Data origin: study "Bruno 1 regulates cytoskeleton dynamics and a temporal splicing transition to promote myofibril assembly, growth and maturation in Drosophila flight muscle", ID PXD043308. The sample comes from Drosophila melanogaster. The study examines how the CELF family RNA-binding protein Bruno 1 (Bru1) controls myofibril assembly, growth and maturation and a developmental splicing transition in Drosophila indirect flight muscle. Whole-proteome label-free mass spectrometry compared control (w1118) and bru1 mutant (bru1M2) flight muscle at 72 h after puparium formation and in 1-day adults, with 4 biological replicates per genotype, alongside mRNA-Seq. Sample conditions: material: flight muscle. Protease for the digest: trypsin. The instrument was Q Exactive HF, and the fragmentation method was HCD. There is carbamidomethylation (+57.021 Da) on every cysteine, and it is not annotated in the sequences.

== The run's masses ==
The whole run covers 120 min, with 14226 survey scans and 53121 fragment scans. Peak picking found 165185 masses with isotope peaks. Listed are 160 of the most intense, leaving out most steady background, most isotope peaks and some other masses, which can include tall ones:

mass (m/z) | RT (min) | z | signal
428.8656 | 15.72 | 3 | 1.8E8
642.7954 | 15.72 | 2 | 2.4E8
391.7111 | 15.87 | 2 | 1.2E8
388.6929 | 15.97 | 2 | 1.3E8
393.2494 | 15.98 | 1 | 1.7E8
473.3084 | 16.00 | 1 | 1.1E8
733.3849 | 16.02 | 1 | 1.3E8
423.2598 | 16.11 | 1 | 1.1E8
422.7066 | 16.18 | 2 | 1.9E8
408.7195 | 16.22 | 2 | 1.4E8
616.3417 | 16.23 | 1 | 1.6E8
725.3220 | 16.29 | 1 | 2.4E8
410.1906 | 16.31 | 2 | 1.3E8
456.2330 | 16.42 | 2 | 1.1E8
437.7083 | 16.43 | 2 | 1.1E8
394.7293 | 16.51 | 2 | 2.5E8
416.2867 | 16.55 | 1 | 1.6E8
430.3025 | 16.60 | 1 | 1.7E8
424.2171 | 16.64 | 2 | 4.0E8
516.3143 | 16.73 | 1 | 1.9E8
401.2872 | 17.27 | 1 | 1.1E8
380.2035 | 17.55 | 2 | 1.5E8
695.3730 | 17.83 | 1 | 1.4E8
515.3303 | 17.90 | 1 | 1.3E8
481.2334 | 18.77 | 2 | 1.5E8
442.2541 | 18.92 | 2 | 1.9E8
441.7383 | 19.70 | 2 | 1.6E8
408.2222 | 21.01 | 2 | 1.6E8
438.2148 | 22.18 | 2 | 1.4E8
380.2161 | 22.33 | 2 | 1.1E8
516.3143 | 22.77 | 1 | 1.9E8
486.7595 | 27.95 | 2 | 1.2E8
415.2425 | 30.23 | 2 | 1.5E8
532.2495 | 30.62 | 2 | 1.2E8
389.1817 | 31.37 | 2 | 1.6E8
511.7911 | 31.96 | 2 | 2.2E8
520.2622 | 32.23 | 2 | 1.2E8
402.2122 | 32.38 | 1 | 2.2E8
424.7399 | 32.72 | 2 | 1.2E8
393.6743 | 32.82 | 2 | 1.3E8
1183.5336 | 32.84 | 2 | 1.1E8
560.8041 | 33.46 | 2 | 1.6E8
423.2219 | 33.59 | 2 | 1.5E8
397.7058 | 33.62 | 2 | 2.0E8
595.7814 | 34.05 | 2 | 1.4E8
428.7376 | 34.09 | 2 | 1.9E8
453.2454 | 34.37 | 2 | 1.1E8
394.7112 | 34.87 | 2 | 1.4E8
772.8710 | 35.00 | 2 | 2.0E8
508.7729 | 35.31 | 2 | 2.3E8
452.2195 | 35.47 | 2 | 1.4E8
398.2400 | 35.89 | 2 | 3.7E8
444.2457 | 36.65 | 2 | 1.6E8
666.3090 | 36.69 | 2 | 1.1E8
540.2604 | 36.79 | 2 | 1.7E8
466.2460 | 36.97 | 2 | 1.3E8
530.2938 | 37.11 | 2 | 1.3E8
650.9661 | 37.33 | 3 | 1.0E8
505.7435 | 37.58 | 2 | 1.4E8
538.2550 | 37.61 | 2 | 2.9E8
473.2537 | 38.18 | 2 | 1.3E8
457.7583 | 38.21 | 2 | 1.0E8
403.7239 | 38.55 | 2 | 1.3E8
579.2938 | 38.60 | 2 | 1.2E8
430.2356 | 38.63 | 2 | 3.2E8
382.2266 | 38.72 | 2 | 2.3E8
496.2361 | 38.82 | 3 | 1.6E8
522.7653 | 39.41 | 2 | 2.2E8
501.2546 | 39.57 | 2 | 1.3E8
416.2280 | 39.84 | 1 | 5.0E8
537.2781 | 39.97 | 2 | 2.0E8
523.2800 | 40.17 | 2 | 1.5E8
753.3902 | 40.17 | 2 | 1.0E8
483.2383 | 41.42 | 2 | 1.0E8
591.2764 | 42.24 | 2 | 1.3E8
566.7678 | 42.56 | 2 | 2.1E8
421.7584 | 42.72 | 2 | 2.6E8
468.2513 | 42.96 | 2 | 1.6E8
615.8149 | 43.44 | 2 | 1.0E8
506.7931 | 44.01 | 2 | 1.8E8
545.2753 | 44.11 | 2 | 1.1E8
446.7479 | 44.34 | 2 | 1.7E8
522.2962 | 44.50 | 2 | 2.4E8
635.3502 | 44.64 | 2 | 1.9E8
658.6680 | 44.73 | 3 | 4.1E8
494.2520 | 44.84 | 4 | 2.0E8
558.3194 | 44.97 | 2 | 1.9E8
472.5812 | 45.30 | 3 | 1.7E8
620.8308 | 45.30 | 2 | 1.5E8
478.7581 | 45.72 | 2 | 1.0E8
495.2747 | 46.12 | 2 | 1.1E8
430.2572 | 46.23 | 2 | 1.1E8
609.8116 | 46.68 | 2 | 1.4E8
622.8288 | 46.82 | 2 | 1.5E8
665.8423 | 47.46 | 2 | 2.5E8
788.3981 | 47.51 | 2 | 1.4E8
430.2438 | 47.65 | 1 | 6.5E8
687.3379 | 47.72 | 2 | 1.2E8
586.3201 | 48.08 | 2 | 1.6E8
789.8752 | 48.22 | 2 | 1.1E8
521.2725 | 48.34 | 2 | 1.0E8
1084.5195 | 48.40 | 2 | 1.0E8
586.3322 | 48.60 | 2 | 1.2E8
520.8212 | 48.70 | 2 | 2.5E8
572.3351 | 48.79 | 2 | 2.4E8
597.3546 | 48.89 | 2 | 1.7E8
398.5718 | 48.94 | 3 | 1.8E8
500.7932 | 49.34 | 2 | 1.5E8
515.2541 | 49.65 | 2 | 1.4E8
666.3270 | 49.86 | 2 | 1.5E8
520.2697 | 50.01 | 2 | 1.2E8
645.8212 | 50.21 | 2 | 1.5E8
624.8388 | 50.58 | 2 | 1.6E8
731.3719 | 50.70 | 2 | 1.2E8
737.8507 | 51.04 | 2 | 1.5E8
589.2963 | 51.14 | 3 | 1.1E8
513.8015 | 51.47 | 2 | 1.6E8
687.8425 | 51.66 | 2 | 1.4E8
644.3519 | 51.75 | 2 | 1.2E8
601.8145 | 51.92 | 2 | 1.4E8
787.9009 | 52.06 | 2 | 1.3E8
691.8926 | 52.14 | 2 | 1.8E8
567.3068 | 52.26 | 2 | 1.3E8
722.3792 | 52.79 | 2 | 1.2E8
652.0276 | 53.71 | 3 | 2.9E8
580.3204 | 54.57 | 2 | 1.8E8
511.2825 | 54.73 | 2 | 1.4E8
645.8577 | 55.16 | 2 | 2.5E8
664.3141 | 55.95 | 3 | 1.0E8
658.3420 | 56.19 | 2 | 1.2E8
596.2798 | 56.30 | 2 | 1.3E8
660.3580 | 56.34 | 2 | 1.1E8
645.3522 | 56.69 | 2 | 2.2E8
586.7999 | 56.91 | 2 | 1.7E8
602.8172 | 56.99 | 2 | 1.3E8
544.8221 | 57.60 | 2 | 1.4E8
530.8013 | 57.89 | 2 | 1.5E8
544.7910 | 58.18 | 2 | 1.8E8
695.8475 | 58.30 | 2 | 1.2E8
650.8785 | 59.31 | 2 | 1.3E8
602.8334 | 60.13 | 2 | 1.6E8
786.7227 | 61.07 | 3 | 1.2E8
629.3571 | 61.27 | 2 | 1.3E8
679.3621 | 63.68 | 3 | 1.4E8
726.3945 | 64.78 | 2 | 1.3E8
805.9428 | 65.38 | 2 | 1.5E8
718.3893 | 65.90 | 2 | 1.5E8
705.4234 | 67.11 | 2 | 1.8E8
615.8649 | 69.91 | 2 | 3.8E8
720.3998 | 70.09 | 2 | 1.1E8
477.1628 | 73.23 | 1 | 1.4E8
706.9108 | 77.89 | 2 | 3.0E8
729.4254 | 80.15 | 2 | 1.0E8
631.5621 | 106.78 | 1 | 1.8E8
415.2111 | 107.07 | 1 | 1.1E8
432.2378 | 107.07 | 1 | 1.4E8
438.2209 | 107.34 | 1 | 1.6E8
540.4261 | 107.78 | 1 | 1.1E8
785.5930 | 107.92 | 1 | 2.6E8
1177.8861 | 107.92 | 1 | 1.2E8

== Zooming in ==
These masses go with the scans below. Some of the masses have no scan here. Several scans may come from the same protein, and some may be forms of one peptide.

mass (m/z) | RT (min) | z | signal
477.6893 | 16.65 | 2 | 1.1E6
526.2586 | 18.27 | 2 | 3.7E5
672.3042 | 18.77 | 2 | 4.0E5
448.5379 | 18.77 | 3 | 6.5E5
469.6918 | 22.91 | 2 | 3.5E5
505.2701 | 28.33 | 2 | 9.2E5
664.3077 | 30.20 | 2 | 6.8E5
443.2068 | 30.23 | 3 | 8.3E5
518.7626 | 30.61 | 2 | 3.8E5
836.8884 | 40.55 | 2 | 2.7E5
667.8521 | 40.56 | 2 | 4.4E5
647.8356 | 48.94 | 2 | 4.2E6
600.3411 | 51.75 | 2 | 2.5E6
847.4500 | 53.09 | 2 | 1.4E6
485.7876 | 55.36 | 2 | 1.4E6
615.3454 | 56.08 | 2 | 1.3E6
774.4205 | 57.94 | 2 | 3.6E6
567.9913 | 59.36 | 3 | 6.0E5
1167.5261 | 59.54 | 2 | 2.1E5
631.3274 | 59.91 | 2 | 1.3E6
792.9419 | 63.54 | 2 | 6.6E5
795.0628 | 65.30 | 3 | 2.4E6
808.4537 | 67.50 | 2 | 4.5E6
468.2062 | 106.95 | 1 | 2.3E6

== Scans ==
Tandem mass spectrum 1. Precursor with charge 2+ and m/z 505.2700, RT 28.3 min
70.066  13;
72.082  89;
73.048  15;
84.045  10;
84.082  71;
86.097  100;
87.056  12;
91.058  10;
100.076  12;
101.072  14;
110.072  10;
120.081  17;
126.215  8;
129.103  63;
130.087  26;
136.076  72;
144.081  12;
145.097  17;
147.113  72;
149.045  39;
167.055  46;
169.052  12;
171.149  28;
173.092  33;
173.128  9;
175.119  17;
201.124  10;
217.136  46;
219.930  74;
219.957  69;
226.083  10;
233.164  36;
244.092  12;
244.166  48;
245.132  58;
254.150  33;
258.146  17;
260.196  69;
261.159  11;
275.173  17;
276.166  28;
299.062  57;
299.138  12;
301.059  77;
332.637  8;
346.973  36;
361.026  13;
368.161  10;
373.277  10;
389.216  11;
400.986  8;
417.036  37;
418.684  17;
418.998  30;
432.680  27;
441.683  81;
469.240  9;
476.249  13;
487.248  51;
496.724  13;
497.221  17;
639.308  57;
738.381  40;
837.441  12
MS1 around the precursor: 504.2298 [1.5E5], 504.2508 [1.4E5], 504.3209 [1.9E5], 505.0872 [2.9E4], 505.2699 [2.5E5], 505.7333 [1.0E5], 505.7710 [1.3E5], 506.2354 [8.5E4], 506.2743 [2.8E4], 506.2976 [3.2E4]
Putative peptide: ATVVYSNGAK
How sure: 99%
Fragment matches: 72.082 imm. V; 147.113 y1; 136.076 imm. Y; 84.082 imm. K-NH3; 129.103 y1-H2O; 639.308 y6; 244.166 a3; 738.381 y7; 173.092 b2; 254.150 b3-H2O; 130.087 y1-NH3; 275.173 y3; 258.146 y3-NH3; 145.097 a2; 476.249 y5; 837.441 y8; 87.056 imm. N; 389.216 y4; 201.124 y2-NH3

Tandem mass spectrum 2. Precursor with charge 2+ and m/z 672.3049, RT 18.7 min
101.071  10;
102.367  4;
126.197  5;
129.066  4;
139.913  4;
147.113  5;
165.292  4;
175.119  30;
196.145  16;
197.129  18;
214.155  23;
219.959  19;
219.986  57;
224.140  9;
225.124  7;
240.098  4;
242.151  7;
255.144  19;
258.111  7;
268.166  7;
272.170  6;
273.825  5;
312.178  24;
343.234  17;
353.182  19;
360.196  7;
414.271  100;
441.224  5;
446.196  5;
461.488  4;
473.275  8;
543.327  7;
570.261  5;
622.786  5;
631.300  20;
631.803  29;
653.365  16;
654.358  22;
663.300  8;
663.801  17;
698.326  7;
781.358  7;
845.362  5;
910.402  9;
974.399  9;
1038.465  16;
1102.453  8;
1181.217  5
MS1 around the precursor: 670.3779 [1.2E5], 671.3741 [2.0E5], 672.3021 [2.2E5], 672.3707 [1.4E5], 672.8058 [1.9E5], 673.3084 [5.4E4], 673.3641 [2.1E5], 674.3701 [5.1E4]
Putative peptide: QLQEM(ox)QEEHR
How sure: 99%
Fragment matches: 175.119 y1; 312.178 y2; 214.155 a2; 353.182 b3-NH3; 663.801 p-NH3^2+; 1038.465 y8-CH4SO; 101.071 a1; 910.402 y7-CH4SO; 224.140 b2-H2O; 974.399 y7; 1102.453 y8; 663.300 p-H2O^2+; 225.124 b2-NH3; 242.151 b2; 781.358 y6-CH4SO; 698.326 y5; 845.362 y6; 570.261 y4; 441.224 y3

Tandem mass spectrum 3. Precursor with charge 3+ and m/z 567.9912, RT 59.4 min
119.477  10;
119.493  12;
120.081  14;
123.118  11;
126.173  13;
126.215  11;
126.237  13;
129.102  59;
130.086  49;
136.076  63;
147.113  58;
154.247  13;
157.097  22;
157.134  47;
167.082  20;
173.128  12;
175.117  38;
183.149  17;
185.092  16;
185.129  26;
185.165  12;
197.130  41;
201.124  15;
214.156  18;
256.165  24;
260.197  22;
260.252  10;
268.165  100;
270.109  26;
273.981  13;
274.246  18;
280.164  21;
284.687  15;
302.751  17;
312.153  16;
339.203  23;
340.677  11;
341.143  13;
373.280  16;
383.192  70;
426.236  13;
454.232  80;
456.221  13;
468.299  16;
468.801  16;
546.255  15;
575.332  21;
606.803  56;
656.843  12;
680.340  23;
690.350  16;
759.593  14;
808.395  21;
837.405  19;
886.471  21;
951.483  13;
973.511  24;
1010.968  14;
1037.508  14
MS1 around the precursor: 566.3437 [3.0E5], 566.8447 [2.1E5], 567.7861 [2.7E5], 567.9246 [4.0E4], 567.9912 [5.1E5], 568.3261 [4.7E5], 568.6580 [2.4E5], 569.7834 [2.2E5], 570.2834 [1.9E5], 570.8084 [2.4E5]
Putative peptide: not identified

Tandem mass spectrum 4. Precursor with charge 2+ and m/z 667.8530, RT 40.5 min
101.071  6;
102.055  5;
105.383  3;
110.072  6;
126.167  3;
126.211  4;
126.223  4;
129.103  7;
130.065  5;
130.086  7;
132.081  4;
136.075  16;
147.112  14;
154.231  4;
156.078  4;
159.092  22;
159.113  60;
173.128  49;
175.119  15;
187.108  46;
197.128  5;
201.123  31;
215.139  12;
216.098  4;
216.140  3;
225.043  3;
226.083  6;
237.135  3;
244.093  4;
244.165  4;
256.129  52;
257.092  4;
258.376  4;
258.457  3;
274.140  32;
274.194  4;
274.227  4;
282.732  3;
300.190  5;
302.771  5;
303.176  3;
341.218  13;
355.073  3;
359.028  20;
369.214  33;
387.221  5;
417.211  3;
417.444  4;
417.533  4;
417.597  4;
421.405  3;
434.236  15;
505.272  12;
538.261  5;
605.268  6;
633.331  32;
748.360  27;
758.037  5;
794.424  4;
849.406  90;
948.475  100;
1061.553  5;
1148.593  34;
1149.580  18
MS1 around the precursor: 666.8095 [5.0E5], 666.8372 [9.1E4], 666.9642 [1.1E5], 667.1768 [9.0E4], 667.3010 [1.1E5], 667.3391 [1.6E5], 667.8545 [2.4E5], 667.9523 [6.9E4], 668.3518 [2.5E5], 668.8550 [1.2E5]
Putative peptide: SVSIVTDQAGTTR
How sure: 99%
Fragment matches: 948.475 y9; 849.406 y8; 159.113 a2; 256.129 b3-H2O; 173.128 internal SI-CO; 187.108 b2; 1148.593 y11; 369.214 b4-H2O; 274.140 b3; 633.331 y6; 201.123 internal SI; 748.360 y7; 434.236 y4; 175.119 y1; 505.272 y5; 101.071 imm. Q; 300.190 internal VSI; 1061.553 y10; 387.221 b4; 244.093 internal DQ; 216.098 internal DQ-CO; 417.211 y4-NH3

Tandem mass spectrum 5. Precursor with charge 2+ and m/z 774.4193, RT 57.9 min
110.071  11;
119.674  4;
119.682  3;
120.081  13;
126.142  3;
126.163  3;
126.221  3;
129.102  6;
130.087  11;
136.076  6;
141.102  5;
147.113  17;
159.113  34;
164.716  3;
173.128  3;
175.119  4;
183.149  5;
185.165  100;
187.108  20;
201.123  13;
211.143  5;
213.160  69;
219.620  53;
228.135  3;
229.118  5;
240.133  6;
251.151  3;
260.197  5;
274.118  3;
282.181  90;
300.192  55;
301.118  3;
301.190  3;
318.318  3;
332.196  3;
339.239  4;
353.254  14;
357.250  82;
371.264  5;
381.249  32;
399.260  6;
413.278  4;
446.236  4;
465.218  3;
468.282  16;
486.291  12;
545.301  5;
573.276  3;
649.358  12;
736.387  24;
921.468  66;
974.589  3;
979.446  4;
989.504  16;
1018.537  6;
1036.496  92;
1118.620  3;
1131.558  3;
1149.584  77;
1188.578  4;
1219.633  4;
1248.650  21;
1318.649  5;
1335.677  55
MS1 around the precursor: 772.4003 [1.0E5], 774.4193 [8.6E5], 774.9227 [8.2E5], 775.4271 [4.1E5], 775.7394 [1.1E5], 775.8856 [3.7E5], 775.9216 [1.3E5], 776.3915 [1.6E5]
Putative peptide: VLSVIDGQSYEPLK
How sure: 99%
Fragment matches: 185.165 a2; 1036.496 y9; 282.181 b3-H2O; 357.250 y3; 1149.584 y10; 213.160 b2; 921.468 y8; 1335.677 y12; 300.192 b3; 159.113 internal SV-CO; 381.249 b4-H2O; 736.387 y6; 1248.650 y11; 187.108 internal SV; 147.113 y1; 468.282 y4-H2O; 201.123 internal LS; 486.291 y4; 649.358 y5; 130.087 y1-NH3; 136.076 imm. Y; 399.260 b4; 129.102 y1-H2O; 183.149 internal PL-CO; 260.197 y2; 211.143 internal PL; 229.118 internal ID; 371.264 a4; 1318.649 y12-NH3; 339.239 y3-H2O; 413.278 internal LSVI; 173.128 internal LS-CO; 1131.558 y10-H2O

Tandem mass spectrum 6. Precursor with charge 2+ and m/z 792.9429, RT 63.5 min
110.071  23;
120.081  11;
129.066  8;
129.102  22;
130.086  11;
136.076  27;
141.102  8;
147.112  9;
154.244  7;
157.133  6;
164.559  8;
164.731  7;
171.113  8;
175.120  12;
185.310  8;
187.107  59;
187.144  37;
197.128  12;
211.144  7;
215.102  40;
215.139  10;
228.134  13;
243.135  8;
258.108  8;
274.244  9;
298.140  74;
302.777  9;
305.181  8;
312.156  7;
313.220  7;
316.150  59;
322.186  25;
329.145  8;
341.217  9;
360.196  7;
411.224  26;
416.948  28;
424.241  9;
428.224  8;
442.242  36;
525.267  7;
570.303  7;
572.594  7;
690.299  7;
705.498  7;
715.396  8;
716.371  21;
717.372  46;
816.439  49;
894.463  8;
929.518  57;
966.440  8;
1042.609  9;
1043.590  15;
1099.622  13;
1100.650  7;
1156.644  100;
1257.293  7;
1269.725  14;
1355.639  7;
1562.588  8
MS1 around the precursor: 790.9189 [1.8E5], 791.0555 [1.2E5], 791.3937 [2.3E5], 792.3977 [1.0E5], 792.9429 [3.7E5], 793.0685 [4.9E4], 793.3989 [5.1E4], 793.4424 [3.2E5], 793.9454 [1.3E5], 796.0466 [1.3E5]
Putative peptide: DVTIGGIIVFQHTGK
How sure: 99%
Fragment matches: 1156.644 y11; 298.140 b3-H2O; 187.107 a2; 316.150 b3; 929.518 y8; 816.439 y7; 717.372 y6; 215.102 b2; 187.144 internal TI-CO; 442.242 y4; 411.224 b4-H2O; 110.071 imm. H; 129.102 y1-H2O; 1269.725 y12; 1099.622 y10; 228.134 internal IGG; 197.128 internal TI-H2O; 120.081 imm. F; 130.086 y1-NH3; 215.139 internal TI; 341.217 internal IGGI; 1042.609 y9; 147.112 y1; 305.181 y3; 171.113 internal IG; 525.267 b6-H2O; 570.303 y5

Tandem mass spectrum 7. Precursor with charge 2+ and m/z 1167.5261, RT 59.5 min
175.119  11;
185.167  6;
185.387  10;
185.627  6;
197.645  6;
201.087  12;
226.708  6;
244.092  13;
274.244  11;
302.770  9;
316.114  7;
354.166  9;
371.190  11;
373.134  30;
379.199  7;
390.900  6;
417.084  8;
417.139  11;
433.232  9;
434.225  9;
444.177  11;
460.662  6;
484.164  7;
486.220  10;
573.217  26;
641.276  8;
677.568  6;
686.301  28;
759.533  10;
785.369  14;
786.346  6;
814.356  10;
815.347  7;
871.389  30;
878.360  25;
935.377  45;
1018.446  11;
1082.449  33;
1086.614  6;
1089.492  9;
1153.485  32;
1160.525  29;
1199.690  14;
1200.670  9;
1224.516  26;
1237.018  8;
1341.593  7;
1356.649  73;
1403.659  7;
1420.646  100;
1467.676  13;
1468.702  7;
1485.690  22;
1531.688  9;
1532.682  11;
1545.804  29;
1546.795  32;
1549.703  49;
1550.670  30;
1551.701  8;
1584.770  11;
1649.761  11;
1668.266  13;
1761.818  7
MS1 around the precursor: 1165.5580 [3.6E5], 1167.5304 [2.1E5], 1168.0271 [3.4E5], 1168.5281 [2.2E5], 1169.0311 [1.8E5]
Putative peptide: AEDQELVEPVAAFGPM(ox)NDEEK
How sure: 99%
Fragment matches: 1420.646 y13; 1356.649 y13-CH4SO; 1549.703 y14; 935.377 y8; 1082.449 y9; 1153.485 y10; 373.134 internal EDQ; 1160.525 y11-CH4SO; 686.301 b6; 573.217 b5; 1224.516 y11; 878.360 y7; 1485.690 y14-CH4SO; 785.369 b7; 244.092 internal DQ; 201.087 b2; 444.177 b4; 1018.446 y9-CH4SO; 1532.682 y14-H2O M+1; 814.356 y7-CH4SO; 486.220 internal DQEL; 1089.492 y10-CH4SO; 1531.688 y14-H2O; 316.114 b3

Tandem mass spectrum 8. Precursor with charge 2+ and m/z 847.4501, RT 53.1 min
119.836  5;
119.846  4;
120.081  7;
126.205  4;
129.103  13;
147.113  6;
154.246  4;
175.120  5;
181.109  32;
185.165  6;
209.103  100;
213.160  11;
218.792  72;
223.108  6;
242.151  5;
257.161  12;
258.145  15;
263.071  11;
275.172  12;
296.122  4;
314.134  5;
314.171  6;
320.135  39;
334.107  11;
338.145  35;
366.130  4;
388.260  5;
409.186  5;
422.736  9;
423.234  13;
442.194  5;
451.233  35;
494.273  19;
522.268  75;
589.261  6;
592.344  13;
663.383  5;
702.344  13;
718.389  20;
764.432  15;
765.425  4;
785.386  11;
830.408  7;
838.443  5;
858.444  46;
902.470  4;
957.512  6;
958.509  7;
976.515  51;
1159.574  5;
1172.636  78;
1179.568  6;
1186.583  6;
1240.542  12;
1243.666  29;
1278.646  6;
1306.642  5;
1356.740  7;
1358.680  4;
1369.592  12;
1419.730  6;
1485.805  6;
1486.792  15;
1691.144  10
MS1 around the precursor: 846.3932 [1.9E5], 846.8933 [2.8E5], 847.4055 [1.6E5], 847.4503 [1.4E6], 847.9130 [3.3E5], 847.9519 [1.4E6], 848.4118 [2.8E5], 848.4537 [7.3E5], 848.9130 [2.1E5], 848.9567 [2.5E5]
Putative peptide: HAELAPVPDTAGFIQK
How sure: 99%
Fragment matches: 209.103 b2; 1172.636 y11; 522.268 b5; 976.515 y9; 320.135 b3-H2O; 338.145 b3; 451.233 b4; 181.109 a2; 1243.666 y12; 718.389 b7; 494.273 a5; 258.145 y2-NH3; 764.432 y7; 423.234 a4; 592.344 y5; 129.103 y1-H2O; 275.172 y2; 257.161 y2-H2O; 120.081 imm. F; 958.509 y9-H2O; 1356.740 y13; 147.113 y1; 1419.730 b14; 1485.805 y14; 1278.646 a13; 314.171 internal AEL; 589.261 internal PDTAGF; 1159.574 b12; 1306.642 b13; 838.443 p-H2O^2+; 388.260 y3; 314.134 internal PDT; 442.194 internal PDTAG; 663.383 y6; 242.151 internal IQ; 296.122 internal PDT-H2O

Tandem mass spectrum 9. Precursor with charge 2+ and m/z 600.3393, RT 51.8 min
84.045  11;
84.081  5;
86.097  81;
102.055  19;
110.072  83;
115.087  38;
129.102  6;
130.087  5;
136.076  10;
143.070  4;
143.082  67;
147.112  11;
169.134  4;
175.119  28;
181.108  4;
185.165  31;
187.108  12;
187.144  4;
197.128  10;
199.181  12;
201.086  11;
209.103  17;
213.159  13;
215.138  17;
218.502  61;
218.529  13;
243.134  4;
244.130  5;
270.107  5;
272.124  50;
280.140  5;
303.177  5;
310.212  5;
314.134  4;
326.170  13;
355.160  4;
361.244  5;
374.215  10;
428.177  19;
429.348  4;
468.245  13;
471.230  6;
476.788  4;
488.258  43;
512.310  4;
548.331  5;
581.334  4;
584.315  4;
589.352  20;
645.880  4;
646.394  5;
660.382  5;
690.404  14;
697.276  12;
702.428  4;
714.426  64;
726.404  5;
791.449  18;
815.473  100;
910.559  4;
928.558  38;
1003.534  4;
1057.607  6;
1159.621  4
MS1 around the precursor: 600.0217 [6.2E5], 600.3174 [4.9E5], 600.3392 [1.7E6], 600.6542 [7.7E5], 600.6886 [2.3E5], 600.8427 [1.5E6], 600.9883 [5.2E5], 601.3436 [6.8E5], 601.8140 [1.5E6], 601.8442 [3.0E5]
Putative peptide: AAELTLLNAQR
How sure: 99%
Fragment matches: 815.473 y7; 86.097 imm. L/I; 143.082 b2; 714.426 y6; 272.124 b3; 488.258 y4; 115.087 a2; 928.558 y8; 175.119 y1; 102.055 imm. E; 215.138 internal LT; 468.245 b5-H2O; 201.086 internal AE; 84.045 imm. E-H2O; 197.128 internal LT-H2O; 374.215 y3; 471.230 y4-NH3; 1057.607 y9; 244.130 a3; 303.177 y2; 581.334 b6-H2O; 187.144 internal LT-CO; 243.134 internal EL; 584.315 y5-NH3
Another precursor seems to contribute: IVPSENPGDVTTVETIK/3 at m/z 600.32, with 147.112 y1; 213.159 b2; 310.212 b3; 361.244 y3; 589.352 y5; 690.404 y6; 791.449 y7; 1159.621 y11

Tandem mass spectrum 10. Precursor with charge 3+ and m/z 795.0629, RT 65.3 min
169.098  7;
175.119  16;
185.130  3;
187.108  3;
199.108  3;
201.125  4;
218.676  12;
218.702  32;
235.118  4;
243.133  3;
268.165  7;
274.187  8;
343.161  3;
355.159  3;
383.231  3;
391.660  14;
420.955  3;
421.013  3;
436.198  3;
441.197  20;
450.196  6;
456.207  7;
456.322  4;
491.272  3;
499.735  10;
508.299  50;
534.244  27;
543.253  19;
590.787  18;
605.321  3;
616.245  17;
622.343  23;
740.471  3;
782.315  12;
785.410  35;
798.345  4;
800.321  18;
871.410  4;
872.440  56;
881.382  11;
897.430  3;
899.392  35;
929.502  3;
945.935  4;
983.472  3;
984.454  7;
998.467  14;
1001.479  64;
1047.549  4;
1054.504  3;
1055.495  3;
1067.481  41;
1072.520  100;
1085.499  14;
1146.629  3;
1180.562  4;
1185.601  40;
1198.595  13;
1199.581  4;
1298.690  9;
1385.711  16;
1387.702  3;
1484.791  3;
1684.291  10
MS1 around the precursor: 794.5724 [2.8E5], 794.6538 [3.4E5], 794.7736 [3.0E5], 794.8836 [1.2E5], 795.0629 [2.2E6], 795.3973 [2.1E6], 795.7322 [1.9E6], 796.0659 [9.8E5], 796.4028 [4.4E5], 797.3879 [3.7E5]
Putative peptide: SPE(me)QCPSVVSLLAESYNPHVR
How sure: 50%
Not ruled out: PSE(me)QCPSVVSLLAESYNPHVR - 25%; other - 25%
Fragment matches (best match): 1072.520 y9; 1001.479 y8; 872.440 y7; 508.299 y4; 1067.481 b10-H2O; 1185.601 y10; 899.392 b8; 785.410 y6; 622.343 y5; 800.321 b7; 616.245 b5; 175.119 y1; 1385.711 y12; 998.467 b9; 1085.499 b10; 1198.595 b11; 782.315 b7-H2O; 881.382 b8-H2O; 1298.690 y11; 274.187 y2; 984.454 y8-NH3; 169.098 internal SV-H2O; 456.207 b4; 1180.562 b11-H2O; 201.125 internal SL; 235.118 internal PH; 1055.495 b19^2+; 187.108 internal SV; 185.130 internal LA; 983.472 y8-H2O; 605.321 y5-NH3; 491.272 y4-NH3; 383.231 internal PSVV; 1484.791 y13; 1054.504 y9-H2O

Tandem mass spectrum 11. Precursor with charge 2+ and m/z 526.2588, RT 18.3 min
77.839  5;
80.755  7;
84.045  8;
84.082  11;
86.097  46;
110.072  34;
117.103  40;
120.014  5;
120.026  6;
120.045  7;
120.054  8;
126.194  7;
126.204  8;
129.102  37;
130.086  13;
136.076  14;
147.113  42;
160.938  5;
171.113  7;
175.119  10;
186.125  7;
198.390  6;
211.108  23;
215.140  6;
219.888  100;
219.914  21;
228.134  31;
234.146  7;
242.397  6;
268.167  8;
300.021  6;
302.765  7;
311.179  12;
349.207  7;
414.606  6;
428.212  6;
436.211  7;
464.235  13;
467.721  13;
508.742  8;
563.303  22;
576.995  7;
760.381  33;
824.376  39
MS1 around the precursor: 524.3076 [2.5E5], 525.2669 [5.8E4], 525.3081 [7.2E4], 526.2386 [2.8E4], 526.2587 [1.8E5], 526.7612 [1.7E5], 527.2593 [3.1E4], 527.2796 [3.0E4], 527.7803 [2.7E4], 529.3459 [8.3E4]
Putative peptide: VQNM(ox)VDTTK
How sure: 99%
Fragment matches: 147.113 y1; 824.376 y7; 129.102 y1-H2O; 760.381 y7-CH4SO; 228.134 b2; 211.108 b2-NH3; 563.303 y5; 467.721 y8-H2O^2+; 130.086 y1-NH3; 464.235 y4; 84.082 imm. K-NH3; 84.045 imm. Q-NH3; 349.207 y3

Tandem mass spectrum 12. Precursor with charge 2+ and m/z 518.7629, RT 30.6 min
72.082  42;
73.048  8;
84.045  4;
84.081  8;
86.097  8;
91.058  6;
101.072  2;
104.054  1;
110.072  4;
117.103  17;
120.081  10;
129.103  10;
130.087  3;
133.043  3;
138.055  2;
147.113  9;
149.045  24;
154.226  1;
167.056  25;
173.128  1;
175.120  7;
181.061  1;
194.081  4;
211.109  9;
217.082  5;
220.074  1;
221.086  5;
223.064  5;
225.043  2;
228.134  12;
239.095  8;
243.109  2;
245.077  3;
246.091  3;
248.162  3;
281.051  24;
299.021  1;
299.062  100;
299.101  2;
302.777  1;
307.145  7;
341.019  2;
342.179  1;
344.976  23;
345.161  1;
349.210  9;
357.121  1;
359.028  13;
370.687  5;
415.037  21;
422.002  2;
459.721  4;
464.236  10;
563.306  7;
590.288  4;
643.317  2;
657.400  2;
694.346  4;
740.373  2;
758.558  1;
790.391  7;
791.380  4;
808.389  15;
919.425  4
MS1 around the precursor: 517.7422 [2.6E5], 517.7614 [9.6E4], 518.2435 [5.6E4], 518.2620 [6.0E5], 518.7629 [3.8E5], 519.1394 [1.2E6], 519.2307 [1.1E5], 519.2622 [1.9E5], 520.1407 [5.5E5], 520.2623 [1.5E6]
Putative peptide: VQNMVDTTK picked at isotope +1
How sure: 99%
Fragment matches: 72.082 imm. V; 808.389 y7; 228.134 b2; 129.103 y1-H2O; 464.236 y4; 211.109 b2-NH3; 349.210 y3; 147.113 y1; 84.081 imm. K-NH3; 563.306 y5; 919.425 y8-NH3; 84.045 imm. Q-NH3; 459.721 y8-H2O^2+; 694.346 y6; 130.087 y1-NH3; 248.162 y2; 101.072 imm. Q; 342.179 b3; 104.054 imm. M; 345.161 internal NMV

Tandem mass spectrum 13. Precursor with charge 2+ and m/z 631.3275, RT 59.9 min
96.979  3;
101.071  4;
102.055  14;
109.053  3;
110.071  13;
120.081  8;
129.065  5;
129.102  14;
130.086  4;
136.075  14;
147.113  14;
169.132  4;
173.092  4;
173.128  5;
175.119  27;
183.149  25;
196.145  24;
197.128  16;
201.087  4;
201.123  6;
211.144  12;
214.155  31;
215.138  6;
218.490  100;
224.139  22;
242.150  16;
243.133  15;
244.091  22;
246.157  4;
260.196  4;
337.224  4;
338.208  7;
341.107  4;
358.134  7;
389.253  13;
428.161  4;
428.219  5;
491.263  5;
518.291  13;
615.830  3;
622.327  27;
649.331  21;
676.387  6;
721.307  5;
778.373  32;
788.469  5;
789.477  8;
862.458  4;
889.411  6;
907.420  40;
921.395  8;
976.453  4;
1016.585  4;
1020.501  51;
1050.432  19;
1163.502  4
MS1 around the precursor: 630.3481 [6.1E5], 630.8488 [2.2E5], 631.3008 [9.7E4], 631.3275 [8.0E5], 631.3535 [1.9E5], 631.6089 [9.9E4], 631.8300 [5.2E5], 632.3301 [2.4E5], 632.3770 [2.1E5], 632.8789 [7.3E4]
Putative peptide: QLLEEMETLR
How sure: 99%
Fragment matches: 1020.501 y8; 907.420 y7; 778.373 y6; 214.155 a2; 622.327 p-H2O^2+; 175.119 y1; 224.139 b2-H2O; 649.331 y5; 197.128 internal TL-H2O; 242.150 b2; 243.133 internal LE; 102.055 imm. E; 389.253 y3; 518.291 y4; 338.208 b3-NH3; 215.138 internal TL; 889.411 y7-H2O; 337.224 b3-H2O; 101.071 a1

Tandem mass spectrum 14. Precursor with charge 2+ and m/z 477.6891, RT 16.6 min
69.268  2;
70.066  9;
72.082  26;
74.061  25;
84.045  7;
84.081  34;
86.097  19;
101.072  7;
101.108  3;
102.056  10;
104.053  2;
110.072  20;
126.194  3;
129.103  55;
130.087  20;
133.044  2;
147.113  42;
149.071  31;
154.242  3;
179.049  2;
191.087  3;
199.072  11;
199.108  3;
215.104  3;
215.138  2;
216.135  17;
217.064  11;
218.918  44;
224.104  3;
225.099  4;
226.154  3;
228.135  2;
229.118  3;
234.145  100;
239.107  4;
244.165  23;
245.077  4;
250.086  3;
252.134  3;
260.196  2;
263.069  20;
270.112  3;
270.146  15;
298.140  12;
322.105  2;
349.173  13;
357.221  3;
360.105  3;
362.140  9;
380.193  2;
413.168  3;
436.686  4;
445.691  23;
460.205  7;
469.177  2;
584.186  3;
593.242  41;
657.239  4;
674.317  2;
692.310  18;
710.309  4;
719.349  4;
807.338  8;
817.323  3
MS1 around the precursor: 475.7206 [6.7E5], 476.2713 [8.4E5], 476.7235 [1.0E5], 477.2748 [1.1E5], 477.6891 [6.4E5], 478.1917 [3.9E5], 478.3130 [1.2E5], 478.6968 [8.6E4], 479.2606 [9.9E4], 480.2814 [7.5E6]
Putative peptide: M(ox)DVDEDSK
How sure: 99%
Fragment matches: 234.145 y2; 129.103 y1-H2O; 147.113 y1; 593.242 y5; 84.081 imm. K-NH3; 72.082 imm. V; 445.691 p-CH4SO^2+; 130.087 y1-NH3; 263.069 b2; 692.310 y6; 216.135 y2-H2O; 349.173 y3; 298.140 b3-CH4SO; 199.072 b2-CH4SO; 102.056 imm. E; 362.140 b3; 807.338 y7; 460.205 y4-H2O; 84.045 imm. E-H2O; 657.239 b6-CH4SO; 245.077 internal DE; 360.105 internal DED; 215.104 internal DV; 413.168 b4-CH4SO; 101.108 imm. K; 469.177 p-NH3^2+; 104.053 imm. M

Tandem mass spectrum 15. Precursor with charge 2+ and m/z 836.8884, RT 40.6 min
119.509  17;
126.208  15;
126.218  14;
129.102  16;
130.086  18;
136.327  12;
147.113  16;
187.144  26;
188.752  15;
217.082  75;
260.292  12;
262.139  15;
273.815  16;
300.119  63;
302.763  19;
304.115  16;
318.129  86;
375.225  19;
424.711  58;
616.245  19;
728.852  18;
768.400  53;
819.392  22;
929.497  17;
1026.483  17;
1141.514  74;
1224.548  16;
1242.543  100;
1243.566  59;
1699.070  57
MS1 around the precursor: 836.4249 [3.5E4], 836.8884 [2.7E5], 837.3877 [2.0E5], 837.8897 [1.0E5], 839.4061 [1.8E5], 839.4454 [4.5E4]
Putative peptide: TDTLTDEEHQQLDK
How sure: 99%
Fragment matches: 1242.543 y10; 318.129 b3; 217.082 b2; 1141.514 y9; 300.119 b3-H2O; 768.400 y6; 375.225 y3; 130.086 y1-NH3; 728.852 y12^2+; 1026.483 y8; 147.113 y1; 129.102 y1-H2O; 1224.548 y10-H2O; 262.139 y2

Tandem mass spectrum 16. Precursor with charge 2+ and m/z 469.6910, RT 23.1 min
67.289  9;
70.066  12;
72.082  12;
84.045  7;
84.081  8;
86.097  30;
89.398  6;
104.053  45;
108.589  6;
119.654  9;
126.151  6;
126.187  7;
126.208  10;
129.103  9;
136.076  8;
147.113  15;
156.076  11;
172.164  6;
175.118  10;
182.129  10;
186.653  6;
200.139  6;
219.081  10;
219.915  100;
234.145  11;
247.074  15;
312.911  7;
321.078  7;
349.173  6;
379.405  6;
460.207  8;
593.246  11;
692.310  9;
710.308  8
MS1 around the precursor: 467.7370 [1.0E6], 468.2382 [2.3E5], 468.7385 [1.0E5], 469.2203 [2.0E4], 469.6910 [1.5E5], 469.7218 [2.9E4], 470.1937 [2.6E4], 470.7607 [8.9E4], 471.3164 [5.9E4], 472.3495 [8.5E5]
Against scan 14, this peptide measures about 16.00 Da lighter. Recurring here: scan 14's y1, y2, y3, y5 and y6. Moved by the same mass: scan 14's b2 to 247.074.
Putative peptide: MDVDEDSK
How sure: 99%
Fragment matches: 104.053 imm. M; 147.113 y1; 247.074 b2; 72.082 imm. V; 234.145 y2; 593.246 y5; 219.081 a2; 129.103 y1-H2O; 692.310 y6; 84.081 imm. K-NH3; 460.207 y4-H2O; 84.045 imm. E-H2O; 349.173 y3

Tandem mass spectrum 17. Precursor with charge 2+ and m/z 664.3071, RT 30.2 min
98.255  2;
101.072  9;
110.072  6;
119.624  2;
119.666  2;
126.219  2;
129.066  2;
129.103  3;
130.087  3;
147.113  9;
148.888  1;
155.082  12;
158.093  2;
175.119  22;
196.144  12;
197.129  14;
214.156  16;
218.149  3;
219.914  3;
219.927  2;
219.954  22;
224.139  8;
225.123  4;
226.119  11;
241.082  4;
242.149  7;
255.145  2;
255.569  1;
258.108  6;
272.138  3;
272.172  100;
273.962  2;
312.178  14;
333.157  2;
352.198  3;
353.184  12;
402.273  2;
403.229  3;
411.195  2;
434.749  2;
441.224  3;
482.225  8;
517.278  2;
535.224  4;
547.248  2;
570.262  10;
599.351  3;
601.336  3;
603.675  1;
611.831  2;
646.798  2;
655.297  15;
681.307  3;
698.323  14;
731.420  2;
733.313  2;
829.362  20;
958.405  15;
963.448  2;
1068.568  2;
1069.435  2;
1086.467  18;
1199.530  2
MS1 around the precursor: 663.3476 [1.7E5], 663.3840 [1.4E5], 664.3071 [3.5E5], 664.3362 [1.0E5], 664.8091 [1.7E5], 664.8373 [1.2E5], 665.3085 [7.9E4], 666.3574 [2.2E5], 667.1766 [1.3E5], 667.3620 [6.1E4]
Against scan 2, this peptide measures about 16.00 Da lighter. The peaks in common include scan 2's b2, y1, y2, y3, y4 and y5. Moved by the same mass: scan 2's y6 to 829.362, y7 to 958.405, y8 to 1086.467.
Putative peptide: QLQEMQEEHR
How sure: 99%
Fragment matches: 175.119 y1; 829.362 y6; 1086.467 y8; 214.156 a2; 958.405 y7; 655.297 p-H2O^2+; 312.178 y2; 698.323 y5; 353.184 b3-NH3; 570.262 y4; 101.072 a1; 224.139 b2-H2O; 482.225 b4-NH3; 242.149 b2; 258.108 internal QE; 110.072 imm. H; 225.123 b2-NH3; 535.224 y8-NH3^2+; 352.198 b3-H2O; 441.224 y3; 1069.435 y8-NH3; 158.093 y1-NH3

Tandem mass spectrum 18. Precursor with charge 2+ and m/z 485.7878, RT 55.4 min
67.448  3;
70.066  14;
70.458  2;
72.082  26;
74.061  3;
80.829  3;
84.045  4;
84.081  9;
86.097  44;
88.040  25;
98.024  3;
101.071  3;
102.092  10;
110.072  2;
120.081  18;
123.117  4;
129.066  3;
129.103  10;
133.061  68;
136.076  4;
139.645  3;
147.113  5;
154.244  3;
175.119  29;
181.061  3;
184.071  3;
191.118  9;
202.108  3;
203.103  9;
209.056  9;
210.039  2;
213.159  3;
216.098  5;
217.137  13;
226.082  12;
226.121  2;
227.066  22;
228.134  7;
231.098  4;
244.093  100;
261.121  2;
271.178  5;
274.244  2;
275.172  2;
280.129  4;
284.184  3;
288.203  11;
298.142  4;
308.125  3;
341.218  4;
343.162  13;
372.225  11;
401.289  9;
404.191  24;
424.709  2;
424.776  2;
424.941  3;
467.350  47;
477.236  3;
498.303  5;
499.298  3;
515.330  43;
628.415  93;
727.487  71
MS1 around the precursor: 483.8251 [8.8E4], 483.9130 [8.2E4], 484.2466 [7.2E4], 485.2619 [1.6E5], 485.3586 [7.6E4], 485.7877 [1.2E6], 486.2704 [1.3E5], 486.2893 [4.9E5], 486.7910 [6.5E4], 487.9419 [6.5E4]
Putative peptide: DQVLNLIR
How sure: 99%
Fragment matches: 244.093 b2; 628.415 y5; 727.487 y6; 86.097 imm. L/I; 515.330 y4; 175.119 y1; 72.082 imm. V; 88.040 a1; 227.066 b2-NH3; 343.162 b3; 226.082 b2-H2O; 288.203 y2; 401.289 y3; 228.134 internal QV; 216.098 a2; 498.303 y4-NH3; 271.178 y2-NH3; 341.218 internal QVL; 84.045 imm. Q-NH3; 101.071 imm. Q; 213.159 internal VL

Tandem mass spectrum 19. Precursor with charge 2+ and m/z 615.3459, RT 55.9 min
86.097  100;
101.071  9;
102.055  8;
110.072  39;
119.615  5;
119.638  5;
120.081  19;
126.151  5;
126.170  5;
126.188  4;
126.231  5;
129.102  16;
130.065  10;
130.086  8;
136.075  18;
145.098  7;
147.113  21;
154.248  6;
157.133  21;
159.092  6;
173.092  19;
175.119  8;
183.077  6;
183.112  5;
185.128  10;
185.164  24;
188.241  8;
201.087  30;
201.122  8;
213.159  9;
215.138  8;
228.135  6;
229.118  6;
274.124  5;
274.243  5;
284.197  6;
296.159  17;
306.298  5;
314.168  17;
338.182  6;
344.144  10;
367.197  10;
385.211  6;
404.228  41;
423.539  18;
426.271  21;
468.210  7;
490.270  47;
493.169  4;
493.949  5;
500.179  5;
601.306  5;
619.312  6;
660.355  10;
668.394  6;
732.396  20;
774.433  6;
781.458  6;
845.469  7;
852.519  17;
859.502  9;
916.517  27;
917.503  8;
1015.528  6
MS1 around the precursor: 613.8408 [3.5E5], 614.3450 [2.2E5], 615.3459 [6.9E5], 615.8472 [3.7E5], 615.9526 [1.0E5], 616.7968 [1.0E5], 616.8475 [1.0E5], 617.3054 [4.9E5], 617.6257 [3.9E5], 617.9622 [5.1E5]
Putative peptide: EAIALLEPM(ox)VK
How sure: 99%
Fragment matches: 86.097 imm. L/I; 490.270 y4; 201.087 b2; 916.517 y8; 157.133 internal AI-CO; 147.113 y1; 426.271 y4-CH4SO; 732.396 y6; 173.092 a2; 314.168 b3; 852.519 y8-CH4SO; 296.159 b3-H2O; 129.102 y1-H2O; 367.197 b4-H2O; 185.128 internal AI; 130.086 y1-NH3; 102.055 a1; 385.211 b4; 183.077 b2-H2O; 619.312 y5; 668.394 y6-CH4SO; 601.306 y5-H2O

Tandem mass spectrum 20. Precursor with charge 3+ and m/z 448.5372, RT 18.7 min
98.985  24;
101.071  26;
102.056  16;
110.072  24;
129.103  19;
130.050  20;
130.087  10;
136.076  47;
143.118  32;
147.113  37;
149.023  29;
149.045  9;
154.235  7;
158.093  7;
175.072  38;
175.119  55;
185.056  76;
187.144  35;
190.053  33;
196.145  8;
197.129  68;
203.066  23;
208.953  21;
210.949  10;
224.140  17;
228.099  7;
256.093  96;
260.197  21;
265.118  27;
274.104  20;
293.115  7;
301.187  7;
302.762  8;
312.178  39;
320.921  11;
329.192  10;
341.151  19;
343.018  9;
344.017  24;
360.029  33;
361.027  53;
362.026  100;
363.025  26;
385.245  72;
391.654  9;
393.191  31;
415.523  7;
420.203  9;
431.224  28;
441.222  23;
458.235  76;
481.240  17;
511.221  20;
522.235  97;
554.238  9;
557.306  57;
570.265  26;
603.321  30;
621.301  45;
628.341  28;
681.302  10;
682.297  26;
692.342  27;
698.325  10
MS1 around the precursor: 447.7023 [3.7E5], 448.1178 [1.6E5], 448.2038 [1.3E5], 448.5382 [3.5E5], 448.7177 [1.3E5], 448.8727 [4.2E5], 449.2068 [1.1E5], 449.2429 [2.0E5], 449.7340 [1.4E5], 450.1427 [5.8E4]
The same neutral mass as scan 2, at another charge and at about the same time. Shared peaks include scan 2's y1, y2, y3, y4 and y5.
Putative peptide: QLQEM(ox)QEEHR
How sure: 90%
Fragment matches: 175.119 y1; 312.178 y2; 101.071 a1; 570.265 y4; 110.072 imm. H; 441.222 y3; 341.151 y5-NH3^2+; 481.240 b4-H2O; 224.140 b2-H2O; 102.056 imm. E; 698.325 y5; 681.302 y5-NH3; 158.093 y1-NH3

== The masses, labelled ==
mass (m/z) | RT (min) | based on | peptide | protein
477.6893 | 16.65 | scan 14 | M(ox)DVDEDSK | Rpn2
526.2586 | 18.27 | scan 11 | VQNM(ox)VDTTK | dokb
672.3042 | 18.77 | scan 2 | QLQEM(ox)QEEHR | dokb
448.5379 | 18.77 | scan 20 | QLQEM(ox)QEEHR | dokb
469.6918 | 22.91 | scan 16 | MDVDEDSK | Rpn2
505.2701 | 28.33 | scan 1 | ATVVYSNGAK | ER membrane protein complex subunit 10 (Q29QP3)
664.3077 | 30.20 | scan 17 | QLQEMQEEHR | dokb
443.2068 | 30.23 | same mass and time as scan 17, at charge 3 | QLQEMQEEHR | dokb
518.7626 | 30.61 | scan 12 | VQNMVDTTK picked at isotope +1 | dokb
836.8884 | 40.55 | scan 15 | TDTLTDEEHQQLDK | RE57978p (Q9VC87)
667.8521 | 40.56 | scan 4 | SVSIVTDQAGTTR | RE57978p (Q9VC87)
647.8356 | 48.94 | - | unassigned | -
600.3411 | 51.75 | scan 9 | AAELTLLNAQR | dokb
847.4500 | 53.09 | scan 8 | HAELAPVPDTAGFIQK | ER membrane protein complex subunit 10 (Q29QP3)
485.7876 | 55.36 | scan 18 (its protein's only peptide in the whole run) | DQVLNLIR | Immediate early response 3-interacting protein 1 (Q9VTE1) (rests on one peptide)
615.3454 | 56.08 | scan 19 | EAIALLEPM(ox)VK | Rpn2
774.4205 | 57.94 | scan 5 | VLSVIDGQSYEPLK | Rpn2
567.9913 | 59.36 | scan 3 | unassigned | -
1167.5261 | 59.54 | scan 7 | AEDQELVEPVAAFGPM(ox)NDEEK | Rpn2
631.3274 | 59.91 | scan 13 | QLLEEMETLR | dokb
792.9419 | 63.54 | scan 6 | DVTIGGIIVFQHTGK | Rpn2
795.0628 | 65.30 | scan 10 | SPE(me)QCPSVVSLLAESYNPHVR (only a guess) | Rpn2, if the peptide is right
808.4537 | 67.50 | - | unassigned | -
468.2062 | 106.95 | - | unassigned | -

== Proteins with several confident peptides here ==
- Scans 1 and 8: 2 peptides of ER membrane protein complex subunit 10 (Q29QP3). These scans cover residues 120-129 and 197-212 of its 258 residues.
- Scans 2, 9, 11, 12, 13, 17 and 20: 4 peptides of RH45712p (dokb, Q9VU75). These scans cover residues 26-45, 48-58 and 134-142 of its 243 residues.
- Scans 4 and 15: 2 peptides of RE57978p (Dmel\CG18528, Q9VC87). These scans cover residues 263-275 and 371-384 of its 493 residues.
- Scans 5, 6, 7, 14, 16 and 19: 5 peptides of 26S proteasome non-ATPase regulatory subunit 1 (Rpn2, Q9V3P6). These scans cover residues 682-692, 869-876 and 958-1007 of its 1020 residues. Scan 10 may belong here too.